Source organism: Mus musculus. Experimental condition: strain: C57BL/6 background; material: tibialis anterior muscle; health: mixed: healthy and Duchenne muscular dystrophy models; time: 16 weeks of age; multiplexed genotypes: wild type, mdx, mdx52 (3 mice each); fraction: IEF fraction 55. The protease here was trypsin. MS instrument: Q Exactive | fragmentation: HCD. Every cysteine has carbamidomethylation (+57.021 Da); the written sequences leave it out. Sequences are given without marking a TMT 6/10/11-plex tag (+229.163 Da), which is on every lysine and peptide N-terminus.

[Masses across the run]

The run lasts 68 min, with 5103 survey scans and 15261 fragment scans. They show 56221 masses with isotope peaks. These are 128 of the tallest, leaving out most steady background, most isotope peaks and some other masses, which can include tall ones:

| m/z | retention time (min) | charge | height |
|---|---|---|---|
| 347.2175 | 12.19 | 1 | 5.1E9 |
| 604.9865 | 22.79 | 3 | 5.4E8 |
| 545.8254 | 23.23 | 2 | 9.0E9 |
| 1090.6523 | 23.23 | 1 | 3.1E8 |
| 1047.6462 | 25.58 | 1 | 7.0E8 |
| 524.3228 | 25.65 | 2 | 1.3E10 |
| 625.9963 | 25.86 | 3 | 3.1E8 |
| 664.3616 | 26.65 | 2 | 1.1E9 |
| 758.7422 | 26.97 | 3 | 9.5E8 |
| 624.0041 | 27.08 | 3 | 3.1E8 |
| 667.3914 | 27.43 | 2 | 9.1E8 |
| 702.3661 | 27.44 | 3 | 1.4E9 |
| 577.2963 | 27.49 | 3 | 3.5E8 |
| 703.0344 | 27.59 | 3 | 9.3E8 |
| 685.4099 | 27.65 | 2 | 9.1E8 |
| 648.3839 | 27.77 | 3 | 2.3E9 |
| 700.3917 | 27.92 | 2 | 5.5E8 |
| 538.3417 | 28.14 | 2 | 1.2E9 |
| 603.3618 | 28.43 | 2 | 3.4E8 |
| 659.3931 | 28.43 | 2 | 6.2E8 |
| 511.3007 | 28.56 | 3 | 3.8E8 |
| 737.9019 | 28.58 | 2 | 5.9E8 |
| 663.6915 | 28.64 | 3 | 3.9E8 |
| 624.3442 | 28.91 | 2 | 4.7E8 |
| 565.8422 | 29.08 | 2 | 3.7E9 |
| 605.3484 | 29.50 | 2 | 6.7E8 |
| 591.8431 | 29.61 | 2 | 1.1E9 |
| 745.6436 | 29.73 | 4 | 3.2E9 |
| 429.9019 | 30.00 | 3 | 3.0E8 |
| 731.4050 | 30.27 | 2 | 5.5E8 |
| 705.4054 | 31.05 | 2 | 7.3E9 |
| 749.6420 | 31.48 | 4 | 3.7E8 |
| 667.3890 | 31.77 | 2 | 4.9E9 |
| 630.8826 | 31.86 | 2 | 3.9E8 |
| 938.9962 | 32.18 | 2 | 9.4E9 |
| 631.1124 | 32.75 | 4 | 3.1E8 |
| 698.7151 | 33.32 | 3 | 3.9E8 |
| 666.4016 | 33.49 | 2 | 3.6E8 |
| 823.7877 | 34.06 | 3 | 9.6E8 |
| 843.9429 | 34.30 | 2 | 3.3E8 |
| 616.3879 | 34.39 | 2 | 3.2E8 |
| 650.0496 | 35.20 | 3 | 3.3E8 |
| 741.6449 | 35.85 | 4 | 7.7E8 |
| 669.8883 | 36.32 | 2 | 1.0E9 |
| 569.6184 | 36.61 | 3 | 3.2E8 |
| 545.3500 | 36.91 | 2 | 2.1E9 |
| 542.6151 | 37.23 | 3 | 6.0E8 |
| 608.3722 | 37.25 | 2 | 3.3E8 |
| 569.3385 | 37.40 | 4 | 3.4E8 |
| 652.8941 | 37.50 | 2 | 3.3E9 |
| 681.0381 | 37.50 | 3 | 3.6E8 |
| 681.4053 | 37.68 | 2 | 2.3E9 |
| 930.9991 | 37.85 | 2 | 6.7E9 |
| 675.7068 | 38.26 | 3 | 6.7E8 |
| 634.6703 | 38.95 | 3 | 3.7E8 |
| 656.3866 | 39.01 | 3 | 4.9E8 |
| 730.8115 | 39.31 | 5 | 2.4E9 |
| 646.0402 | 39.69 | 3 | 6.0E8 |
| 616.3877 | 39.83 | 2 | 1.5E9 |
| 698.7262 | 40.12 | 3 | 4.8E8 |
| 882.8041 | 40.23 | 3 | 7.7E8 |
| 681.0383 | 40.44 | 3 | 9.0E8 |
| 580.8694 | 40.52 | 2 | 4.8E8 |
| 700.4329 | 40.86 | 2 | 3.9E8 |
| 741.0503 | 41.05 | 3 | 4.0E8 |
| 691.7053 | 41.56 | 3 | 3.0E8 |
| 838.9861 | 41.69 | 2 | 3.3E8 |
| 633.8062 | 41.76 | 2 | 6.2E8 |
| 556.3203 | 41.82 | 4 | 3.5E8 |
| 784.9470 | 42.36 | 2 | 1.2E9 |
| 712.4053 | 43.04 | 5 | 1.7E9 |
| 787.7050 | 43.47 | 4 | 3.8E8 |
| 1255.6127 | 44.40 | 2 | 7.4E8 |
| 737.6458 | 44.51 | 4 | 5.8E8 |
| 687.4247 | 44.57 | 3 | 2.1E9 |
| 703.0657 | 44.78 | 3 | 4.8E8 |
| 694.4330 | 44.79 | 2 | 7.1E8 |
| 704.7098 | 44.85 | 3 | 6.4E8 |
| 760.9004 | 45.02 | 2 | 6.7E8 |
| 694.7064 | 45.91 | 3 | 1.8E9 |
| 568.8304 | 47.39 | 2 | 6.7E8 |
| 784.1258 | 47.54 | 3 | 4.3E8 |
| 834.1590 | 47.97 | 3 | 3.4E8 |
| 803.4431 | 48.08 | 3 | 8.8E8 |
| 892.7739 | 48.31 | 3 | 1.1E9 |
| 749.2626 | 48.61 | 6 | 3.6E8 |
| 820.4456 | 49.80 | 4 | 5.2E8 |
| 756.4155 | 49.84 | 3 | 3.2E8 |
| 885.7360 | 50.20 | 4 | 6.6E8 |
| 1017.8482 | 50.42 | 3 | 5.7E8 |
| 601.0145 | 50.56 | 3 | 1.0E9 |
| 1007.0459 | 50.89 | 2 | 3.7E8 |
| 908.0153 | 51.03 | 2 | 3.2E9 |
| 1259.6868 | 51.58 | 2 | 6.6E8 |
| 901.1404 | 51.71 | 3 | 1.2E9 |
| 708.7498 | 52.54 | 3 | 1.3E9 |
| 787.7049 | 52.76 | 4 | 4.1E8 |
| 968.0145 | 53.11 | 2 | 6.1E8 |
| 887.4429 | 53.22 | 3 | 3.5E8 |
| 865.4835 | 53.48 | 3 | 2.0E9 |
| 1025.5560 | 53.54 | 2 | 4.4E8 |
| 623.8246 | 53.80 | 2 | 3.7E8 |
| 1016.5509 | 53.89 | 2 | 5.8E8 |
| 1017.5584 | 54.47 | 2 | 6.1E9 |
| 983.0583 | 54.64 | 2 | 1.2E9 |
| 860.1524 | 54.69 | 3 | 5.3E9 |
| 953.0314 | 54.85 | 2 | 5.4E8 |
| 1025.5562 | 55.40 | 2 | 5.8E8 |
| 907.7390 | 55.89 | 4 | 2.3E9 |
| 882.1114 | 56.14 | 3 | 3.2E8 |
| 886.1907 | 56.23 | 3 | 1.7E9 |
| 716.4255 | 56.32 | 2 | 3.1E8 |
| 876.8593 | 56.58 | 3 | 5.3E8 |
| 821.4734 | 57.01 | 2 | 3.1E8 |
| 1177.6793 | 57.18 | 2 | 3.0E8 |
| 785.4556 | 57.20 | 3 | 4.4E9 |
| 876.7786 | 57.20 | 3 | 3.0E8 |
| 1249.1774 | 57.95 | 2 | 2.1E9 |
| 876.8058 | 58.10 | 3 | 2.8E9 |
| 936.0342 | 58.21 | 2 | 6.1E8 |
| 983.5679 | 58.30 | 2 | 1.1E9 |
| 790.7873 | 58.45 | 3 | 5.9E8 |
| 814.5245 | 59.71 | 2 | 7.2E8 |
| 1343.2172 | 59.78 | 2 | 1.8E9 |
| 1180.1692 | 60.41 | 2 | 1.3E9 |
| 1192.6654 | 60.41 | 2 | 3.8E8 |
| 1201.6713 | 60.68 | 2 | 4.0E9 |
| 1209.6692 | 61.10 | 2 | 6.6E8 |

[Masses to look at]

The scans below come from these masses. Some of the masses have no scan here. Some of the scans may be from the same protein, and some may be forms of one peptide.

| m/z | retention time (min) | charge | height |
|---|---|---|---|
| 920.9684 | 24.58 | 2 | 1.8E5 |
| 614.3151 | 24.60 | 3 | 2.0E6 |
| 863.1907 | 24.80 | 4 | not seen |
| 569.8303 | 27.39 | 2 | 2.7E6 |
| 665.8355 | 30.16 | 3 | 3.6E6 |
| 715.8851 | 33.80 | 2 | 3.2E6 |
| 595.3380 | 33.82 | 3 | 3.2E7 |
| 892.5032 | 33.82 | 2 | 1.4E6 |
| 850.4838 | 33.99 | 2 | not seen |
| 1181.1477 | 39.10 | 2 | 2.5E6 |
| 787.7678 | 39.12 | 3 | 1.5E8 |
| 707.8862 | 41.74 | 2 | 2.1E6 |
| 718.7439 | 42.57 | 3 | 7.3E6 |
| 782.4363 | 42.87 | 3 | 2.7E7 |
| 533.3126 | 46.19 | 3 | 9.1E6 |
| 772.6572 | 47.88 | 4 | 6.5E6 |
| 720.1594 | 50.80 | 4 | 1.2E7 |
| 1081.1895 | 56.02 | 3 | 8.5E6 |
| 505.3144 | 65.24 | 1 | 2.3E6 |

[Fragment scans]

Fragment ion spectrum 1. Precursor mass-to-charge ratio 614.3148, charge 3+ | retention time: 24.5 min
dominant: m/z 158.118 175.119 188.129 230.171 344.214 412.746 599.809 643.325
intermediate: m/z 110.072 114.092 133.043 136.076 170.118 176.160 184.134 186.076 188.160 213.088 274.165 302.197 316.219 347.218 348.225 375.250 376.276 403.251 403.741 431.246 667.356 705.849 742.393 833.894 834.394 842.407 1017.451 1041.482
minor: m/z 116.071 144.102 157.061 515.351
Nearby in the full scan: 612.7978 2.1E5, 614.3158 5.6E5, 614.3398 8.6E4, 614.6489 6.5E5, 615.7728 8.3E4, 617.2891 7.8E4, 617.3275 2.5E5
Suggested sequence: NSPDVCDEYKR
Confidence: 99%
Peak annotations: 133.043 immonium C(cam), 136.076 immonium Y, 175.119 y1, 213.088 internal-PD, 230.171 tag ion, 316.219 a1, 344.214 b1, 348.225 y3^2, 403.251 a2, 403.741 y4-H2O^2, 412.746 y4^2, 431.246 b2, 515.351 y2-NH3, 599.809 y7^2, 643.325 b4, 705.849 y9^2, 742.393 b5, 1017.451 b7

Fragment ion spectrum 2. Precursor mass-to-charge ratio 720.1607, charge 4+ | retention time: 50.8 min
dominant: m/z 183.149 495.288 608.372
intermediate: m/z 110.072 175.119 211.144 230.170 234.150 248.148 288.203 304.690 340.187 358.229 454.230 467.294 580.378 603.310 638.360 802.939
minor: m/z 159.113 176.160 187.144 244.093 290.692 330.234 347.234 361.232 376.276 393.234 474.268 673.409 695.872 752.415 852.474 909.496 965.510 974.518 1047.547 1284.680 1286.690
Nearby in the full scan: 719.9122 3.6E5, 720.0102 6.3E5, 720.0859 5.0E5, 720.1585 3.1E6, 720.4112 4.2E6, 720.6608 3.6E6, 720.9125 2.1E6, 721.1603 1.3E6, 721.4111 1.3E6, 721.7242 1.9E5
Suggested sequence: QHIIPLENVTIDSIKDEGELR
Confidence: 99%
Peak annotations: 110.072 immonium H, 175.119 y1, 183.149 internal-IP-CO, 211.144 internal-IP, 230.170 tag ion, 244.093 internal-EN, 248.148 b2^2, 288.203 y2, 304.690 b3^2, 330.234 a1, 340.187 internal-PLE, 358.229 b1, 361.232 b4^2, 454.230 internal-PLEN, 467.294 a2, 474.268 y4, 495.288 b2, 580.378 a3, 603.310 y5, 608.372 b3, 638.360 y9^2, 673.409 internal-DSIK, 695.872 y10^2, 752.415 y11^2, 802.939 y12^2, 852.474 y13^2, 909.496 y14^2, 965.510 y15-NH3^2

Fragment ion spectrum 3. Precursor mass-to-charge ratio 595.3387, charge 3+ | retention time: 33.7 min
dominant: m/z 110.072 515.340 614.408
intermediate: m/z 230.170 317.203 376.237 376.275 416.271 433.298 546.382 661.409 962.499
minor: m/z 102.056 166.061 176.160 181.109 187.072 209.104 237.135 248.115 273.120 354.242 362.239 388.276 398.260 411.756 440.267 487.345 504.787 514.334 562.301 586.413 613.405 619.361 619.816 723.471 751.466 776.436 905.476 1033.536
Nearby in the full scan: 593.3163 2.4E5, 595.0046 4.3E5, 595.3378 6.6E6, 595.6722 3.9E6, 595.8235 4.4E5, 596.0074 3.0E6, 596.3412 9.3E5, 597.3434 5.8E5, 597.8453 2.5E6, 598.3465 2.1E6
Suggested sequence: SVVVHAGEDDLGK
Confidence: 99%
Peak annotations: 102.056 immonium E, 110.072 immonium H, 181.109 internal-HA-CO, 187.072 internal-GE, 209.104 internal-HA, 230.170 tag ion, 237.135 internal-VH, 317.203 b1, 376.237 b5^2, 376.275 y1, 388.276 a2, 398.260 b2-H2O, 411.756 b6^2, 416.271 b2, 433.298 y2, 440.267 b7^2, 487.345 a3, 504.787 b8^2, 515.340 b3, 546.382 y3, 562.301 b9^2, 586.413 a4, 614.408 b4, 619.816 b10^2, 661.409 y4, 723.471 a5, 751.466 b5, 776.436 y5, 905.476 y6, 962.499 y7, 1033.536 y8

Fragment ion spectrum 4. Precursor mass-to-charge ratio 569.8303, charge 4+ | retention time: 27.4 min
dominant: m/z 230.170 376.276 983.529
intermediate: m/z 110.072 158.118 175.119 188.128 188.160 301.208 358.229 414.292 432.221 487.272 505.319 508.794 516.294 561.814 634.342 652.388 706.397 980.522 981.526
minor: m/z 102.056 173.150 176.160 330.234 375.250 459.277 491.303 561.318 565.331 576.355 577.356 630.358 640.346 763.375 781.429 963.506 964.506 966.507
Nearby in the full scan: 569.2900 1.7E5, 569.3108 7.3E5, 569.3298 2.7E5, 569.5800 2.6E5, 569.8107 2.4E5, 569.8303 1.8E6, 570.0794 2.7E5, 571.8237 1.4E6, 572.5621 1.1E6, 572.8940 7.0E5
Suggested sequence: NEKGEIEQERIDK at M+1
Confidence: 35%
Alternatives: NEKGEIEQERLDK at M+1 (35%)
The sequence fits with Ile and with Leu.
Peak annotations under the best match: 102.056 immonium E, 230.170 tag ion, 376.276 y1, 491.303 y2, 508.794 b5^2, 565.331 b6^2, 630.358 y8^2

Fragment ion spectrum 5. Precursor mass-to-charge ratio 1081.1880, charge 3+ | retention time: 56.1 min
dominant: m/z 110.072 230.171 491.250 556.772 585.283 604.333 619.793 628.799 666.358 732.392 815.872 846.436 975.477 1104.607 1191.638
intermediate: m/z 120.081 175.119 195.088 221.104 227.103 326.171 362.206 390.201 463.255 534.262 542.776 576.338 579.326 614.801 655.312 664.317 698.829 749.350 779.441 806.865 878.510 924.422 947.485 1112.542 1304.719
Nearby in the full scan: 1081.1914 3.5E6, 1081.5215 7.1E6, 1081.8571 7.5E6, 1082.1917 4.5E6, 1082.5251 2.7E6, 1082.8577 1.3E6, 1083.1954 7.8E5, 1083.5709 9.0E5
Suggested sequence: CTIQNEHGSASTDFCLSPEVLSGFISR
Confidence: 99%
Peak annotations: 110.072 immonium H, 120.081 immonium F, 175.119 y1, 195.088 internal-HG, 227.103 internal-PE, 230.171 tag ion, 326.171 internal-PEV, 362.206 a1, 390.201 b1, 463.255 a2, 491.250 b2, 556.772 b7^2, 576.338 a3, 579.326 y5, 585.283 b8^2, 604.333 b3, 619.793 b9-H2O^2, 628.799 b9^2, 655.312 b10-H2O^2, 664.317 b10^2, 666.358 y6, 698.829 b11-H2O^2, 732.392 b4, 749.350 b12-H2O^2, 779.441 y7, 806.865 b13-H2O^2, 815.872 b13^2, 846.436 b5, 878.510 y8, 947.485 a6, 975.477 b6, 1104.607 y10, 1112.542 b7, 1191.638 y11, 1304.719 y12

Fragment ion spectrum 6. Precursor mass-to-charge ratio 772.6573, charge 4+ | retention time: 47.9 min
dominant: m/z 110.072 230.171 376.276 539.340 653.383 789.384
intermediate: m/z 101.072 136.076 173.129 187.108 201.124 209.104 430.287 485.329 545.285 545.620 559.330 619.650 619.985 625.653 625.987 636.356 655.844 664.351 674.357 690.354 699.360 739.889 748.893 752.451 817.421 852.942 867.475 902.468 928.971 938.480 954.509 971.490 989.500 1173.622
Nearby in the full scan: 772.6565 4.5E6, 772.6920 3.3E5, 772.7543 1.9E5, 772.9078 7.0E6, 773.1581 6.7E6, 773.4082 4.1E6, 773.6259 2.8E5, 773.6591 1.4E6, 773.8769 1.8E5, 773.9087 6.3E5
Suggested sequence: SLEDDLSLAHSVHATSLQSDVNYK
Confidence: 99%
Peak annotations: 101.072 immonium Q, 110.072 immonium H, 136.076 immonium Y, 173.129 internal-LS-CO, 187.108 internal-SV, 201.124 internal-LS, 209.104 internal-AH, 230.171 tag ion, 376.276 y1, 430.287 b2, 539.340 y2, 545.285 b13^3, 545.620 b13^3 13C, 559.330 b3, 636.356 y3-NH3, 653.383 y3, 655.844 b10^2, 674.357 b4, 690.354 b11-H2O^2, 699.360 b11^2, 739.889 b12-H2O^2, 748.893 b12^2, 752.451 y4, 789.384 b5, 817.421 b13^2, 852.942 b14^2, 867.475 y5, 902.468 b6, 954.509 y6, 971.490 b7-H2O, 989.500 b7, 1173.622 b9

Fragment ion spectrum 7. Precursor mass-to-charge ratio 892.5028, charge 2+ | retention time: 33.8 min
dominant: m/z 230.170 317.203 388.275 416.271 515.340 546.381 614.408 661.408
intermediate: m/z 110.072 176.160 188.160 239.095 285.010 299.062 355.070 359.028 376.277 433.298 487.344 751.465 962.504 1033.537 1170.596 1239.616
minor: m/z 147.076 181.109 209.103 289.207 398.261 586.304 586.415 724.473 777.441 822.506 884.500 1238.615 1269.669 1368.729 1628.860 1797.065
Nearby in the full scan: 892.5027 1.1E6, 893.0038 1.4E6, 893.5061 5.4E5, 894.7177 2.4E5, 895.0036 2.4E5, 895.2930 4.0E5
Same neutral mass as scan 3, at another charge and at about the same time. The peaks in common include scan 3's b4, b5, y1, y2, y3, y4, y7 and y8.
Suggested sequence: SVVVHAGEDDLGK
Confidence: 99%
Peak annotations: 110.072 immonium H, 181.109 internal-HA-CO, 209.103 internal-HA, 230.170 tag ion, 289.207 a1, 317.203 b1, 376.277 y1, 388.275 a2, 398.261 b2-H2O, 416.271 b2, 433.298 y2, 487.344 a3, 515.340 b3, 546.381 y3, 586.415 a4, 614.408 b4, 661.408 y4, 751.465 b5, 822.506 b6, 962.504 y7, 1033.537 y8, 1170.596 y9, 1238.615 b10, 1269.669 y10, 1368.729 y11

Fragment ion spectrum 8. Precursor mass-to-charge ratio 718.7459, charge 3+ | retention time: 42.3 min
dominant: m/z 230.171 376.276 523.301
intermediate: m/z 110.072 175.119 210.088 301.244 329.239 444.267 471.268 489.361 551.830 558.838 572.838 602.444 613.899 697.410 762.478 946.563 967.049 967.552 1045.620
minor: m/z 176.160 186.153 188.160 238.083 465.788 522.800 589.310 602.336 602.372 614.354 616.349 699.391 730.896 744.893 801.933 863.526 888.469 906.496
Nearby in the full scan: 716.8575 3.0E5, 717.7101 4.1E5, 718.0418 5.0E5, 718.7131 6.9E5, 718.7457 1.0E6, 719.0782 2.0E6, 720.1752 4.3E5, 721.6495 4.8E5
Suggested sequence: VDKEDVM[+15.9949]TCLIK
Confidence: 99%
Peak annotations: 230.171 tag ion, 301.244 a1, 329.239 b1, 376.276 y1, 444.267 b2, 465.788 b4^2, 489.361 y2, 523.301 b5^2, 572.838 b6^2, 602.336 internal-DKE, 602.444 y3, 697.410 precursor-CH4SO^3, 762.478 y4, 863.526 y5, 946.563 y6-CH4SO

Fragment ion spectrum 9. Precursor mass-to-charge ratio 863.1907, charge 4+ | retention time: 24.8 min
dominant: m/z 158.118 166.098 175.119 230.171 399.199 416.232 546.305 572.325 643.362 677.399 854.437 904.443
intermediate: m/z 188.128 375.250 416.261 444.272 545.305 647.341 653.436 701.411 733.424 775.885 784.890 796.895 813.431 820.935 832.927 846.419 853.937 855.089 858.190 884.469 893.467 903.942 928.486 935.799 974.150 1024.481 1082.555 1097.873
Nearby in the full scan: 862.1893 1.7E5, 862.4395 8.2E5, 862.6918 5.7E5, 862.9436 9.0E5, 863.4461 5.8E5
Suggested sequence: unidentified

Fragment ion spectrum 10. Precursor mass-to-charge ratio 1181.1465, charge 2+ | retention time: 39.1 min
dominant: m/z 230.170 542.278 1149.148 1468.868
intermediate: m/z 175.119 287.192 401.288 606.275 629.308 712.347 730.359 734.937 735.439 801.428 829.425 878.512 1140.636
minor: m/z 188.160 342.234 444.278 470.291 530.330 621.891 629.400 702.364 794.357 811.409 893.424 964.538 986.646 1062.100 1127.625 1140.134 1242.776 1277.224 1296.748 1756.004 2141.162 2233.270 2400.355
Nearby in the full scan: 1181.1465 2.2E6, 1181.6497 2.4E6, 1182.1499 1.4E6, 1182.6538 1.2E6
Suggested sequence: GM[+15.9949]GDSTVPEQQKVELLR
Confidence: 99%
Peak annotations: 175.119 y1, 230.170 tag ion, 287.192 b1, 401.288 y3, 530.330 y4, 542.278 b4-CH4SO, 606.275 b4, 621.891 y8^2, 629.308 b5-CH4SO, 629.400 y5, 730.359 b6-CH4SO, 734.937 y10^2, 735.439 y10^2 13C, 794.357 b6, 829.425 b7-CH4SO, 878.512 y13^2, 893.424 b7, 964.538 y15^2, 1149.148 precursor-CH4SO^2, 1242.776 y8, 1468.868 y10, 1756.004 y13

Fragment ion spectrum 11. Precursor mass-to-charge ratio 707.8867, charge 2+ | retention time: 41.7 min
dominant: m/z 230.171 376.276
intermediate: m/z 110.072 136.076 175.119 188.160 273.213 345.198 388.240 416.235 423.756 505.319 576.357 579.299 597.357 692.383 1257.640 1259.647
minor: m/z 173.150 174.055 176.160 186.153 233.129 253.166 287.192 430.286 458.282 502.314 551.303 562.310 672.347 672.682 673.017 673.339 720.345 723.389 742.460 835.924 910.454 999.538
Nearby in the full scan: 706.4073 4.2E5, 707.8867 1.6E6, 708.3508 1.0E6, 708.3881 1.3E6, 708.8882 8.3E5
Suggested sequence: GEYIW[+31.9898]EK
Confidence: 90%
Peak annotations: 136.076 immonium Y, 230.171 tag ion, 287.192 b1, 376.276 y1, 388.240 a2, 416.235 b2, 505.319 y2, 551.303 a3, 579.299 b3, 692.383 b4, 723.389 y3, 910.454 b5, 999.538 y5

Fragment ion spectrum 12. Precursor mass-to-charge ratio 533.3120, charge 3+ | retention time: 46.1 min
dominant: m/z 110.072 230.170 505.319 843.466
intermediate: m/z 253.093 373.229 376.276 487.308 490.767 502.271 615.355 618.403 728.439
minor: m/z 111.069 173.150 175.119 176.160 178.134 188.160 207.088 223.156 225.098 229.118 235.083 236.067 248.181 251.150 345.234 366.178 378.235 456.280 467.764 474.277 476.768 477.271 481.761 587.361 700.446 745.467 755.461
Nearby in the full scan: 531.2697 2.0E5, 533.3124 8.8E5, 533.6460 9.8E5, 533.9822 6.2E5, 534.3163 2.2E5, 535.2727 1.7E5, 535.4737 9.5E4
Suggested sequence: E[+14.0157]ELLDHLEK
Confidence: 90%
Peak annotations: 110.072 immonium H, 223.156 internal-HL-CO, 225.098 internal-DH-CO, 229.118 internal-LD, 230.170 tag ion, 251.150 internal-HL, 253.093 internal-DH, 345.234 a1, 366.178 internal-LDH, 373.229 b1, 376.276 y1, 378.235 y4^2, 474.277 a2, 481.761 b6-H2O^2, 487.308 y2-H2O, 490.767 b6^2, 502.271 b2, 505.319 y2, 587.361 a3, 615.355 b3, 618.403 y3, 700.446 a4, 728.439 b4, 755.461 y4, 843.466 b5

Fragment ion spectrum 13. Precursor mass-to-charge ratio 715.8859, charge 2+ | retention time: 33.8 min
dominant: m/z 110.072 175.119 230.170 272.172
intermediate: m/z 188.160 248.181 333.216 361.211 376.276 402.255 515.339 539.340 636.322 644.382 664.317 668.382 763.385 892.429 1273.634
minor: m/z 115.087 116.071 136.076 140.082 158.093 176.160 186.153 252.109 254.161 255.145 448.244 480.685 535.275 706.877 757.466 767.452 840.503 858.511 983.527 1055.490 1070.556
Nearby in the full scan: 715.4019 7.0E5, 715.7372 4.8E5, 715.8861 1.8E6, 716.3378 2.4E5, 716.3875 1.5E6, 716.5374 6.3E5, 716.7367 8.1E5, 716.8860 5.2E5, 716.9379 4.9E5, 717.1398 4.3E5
Suggested sequence: MSSEVEYK
Confidence: 99%
Peak annotations: 136.076 immonium Y, 230.170 tag ion, 333.216 a1, 361.211 b1, 376.276 y1, 448.244 b2, 535.275 b3, 539.340 y2, 636.322 a4, 664.317 b4, 668.382 y3, 706.877 precursor-H2O^2, 763.385 b5, 767.452 y4, 892.429 b6, 983.527 y6, 1055.490 b7, 1070.556 y7

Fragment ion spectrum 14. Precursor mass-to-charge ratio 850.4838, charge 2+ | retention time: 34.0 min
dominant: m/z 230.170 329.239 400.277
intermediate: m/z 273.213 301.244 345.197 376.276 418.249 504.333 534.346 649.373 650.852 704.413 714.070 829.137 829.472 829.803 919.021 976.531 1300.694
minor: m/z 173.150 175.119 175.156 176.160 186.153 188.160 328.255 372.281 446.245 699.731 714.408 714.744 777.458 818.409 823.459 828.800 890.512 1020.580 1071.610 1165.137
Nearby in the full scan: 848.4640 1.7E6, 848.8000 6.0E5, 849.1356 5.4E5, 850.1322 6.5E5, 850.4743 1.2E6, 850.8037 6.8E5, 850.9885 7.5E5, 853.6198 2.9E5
Suggested sequence: VAPPSESVAEQK
Confidence: 99%
Peak annotations: 230.170 tag ion, 301.244 a1, 329.239 b1, 372.281 a2, 376.276 y1, 400.277 b2, 504.333 y2, 650.852 y10^2, 704.413 y4, 890.512 y6, 1300.694 y10

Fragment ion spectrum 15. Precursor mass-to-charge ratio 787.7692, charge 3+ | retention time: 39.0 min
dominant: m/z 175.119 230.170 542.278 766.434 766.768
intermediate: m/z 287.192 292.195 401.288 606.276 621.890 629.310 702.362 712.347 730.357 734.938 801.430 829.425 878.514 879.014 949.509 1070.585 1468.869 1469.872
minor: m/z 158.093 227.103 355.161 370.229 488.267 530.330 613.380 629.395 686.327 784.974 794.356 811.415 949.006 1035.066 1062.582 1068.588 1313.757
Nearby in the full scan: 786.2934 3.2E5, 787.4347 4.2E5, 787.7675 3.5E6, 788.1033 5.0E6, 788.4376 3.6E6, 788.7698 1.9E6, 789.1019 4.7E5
The same neutral mass as scan 10, at another charge and at about the same time. Shared peaks include scan 10's y1, y3, y4, y5, y8^2, y10, y10^2 and y13^2.
Suggested sequence: GM[+15.9949]GDSTVPEQQKVELLR
Confidence: 99%
Peak annotations: 158.093 y1-NH3, 175.119 y1, 230.170 tag ion, 287.192 b1, 355.161 internal-PEQ, 370.229 b2-CH4SO, 401.288 y3, 530.330 y4, 542.278 b4-CH4SO, 606.276 b4, 613.380 y8-NH3^2, 621.890 y8^2, 629.310 b5-CH4SO, 629.395 y5, 730.357 b6-CH4SO, 734.938 y10^2, 766.434 precursor-CH4SO^3, 766.768 precursor-CH4SO^3 13C, 794.356 b6, 829.425 b7-CH4SO, 878.514 y13^2, 879.014 y13^2 13C, 1468.869 y10, 1469.872 y10 13C

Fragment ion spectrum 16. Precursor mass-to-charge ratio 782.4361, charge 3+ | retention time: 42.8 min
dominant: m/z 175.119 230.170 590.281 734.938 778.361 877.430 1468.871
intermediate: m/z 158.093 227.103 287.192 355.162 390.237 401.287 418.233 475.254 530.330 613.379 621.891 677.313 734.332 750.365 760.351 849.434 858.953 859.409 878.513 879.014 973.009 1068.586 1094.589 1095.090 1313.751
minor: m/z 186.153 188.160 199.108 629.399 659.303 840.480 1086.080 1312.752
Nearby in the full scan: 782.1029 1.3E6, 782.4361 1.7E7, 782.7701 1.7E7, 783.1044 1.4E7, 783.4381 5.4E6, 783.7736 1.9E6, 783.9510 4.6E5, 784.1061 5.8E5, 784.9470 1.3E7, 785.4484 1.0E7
Against scan 10, the neutral mass is about 15.99 Da lighter. Recurring here: that scan's y1, y3, y4, y5, y8^2, y10, y10^2 and y13^2. Moved by the same mass: scan 10's b4 to 590.281, b6 to 778.361, b7 to 877.430.
Suggested sequence: GMGDSTVPEQQKVELLR
Confidence: 99%
Peak annotations: 158.093 y1-NH3, 175.119 y1, 199.108 internal-PE-CO, 227.103 internal-PE, 230.170 tag ion, 287.192 b1, 355.162 internal-PEQ, 390.237 a2, 401.287 y3, 418.233 b2, 475.254 b3, 530.330 y4, 590.281 b4, 613.379 y8-NH3^2, 621.891 y8^2, 629.399 y5, 659.303 b5-H2O, 677.313 b5, 734.938 y10^2, 750.365 a6, 760.351 b6-H2O, 778.361 b6, 840.480 internal-PEQQK, 849.434 a7, 858.953 b12^2, 877.430 b7, 878.513 y13^2, 879.014 y13^2 13C, 973.009 b14^2, 1468.871 y10

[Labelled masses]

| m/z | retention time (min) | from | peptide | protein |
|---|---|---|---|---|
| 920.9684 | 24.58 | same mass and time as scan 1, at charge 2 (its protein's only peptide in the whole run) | NSPDVCDEYKR | Ankrd1 (rests on one peptide) |
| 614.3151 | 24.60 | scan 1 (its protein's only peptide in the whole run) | NSPDVCDEYKR | Ankrd1 (rests on one peptide) |
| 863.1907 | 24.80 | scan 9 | unknown | - |
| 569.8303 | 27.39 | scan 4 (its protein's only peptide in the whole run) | NEKGEIEQERIDK at M+1 (only a guess) | Atp2b2 (or a close relative), if the peptide is right (rests on one peptide) |
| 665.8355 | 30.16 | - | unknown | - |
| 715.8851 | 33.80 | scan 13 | MSSEVEYK | Nrap |
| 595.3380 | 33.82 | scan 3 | SVVVHAGEDDLGK | Sod3 |
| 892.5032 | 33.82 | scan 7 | SVVVHAGEDDLGK | Sod3 |
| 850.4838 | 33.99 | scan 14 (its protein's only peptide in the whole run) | VAPPSESVAEQK | Cnst (rests on one peptide) |
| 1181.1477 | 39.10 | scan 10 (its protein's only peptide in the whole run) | GM[+15.9949]GDSTVPEQQKVELLR | Crat (rests on one peptide) |
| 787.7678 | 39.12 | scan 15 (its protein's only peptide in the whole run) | GM[+15.9949]GDSTVPEQQKVELLR | Crat (rests on one peptide) |
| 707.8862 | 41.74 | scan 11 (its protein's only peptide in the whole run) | GEYIW[+31.9898]EK | Vwf (rests on one peptide) |
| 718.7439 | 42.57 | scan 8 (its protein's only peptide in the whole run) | VDKEDVM[+15.9949]TCLIK | Pank4 (rests on one peptide) |
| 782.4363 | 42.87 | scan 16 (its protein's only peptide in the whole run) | GMGDSTVPEQQKVELLR | Crat (rests on one peptide) |
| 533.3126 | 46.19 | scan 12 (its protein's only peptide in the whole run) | E[+14.0157]ELLDHLEK | Tmod1 (rests on one peptide) |
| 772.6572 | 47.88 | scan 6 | SLEDDLSLAHSVHATSLQSDVNYK | Nrap |
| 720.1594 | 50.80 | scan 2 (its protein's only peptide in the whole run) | QHIIPLENVTIDSIKDEGELR | Plekhf2 (rests on one peptide) |
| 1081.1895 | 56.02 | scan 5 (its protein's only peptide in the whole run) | CTIQNEHGSASTDFCLSPEVLSGFISR | Alpk3 (rests on one peptide) |
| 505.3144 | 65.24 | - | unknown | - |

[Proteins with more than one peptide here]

- Scans 6 and 13: 2 peptides of Nebulin-related-anchoring protein (Nrap, Q80XB4). These scans cover residues 608-615 and 1078-1101 of its 1728 residues.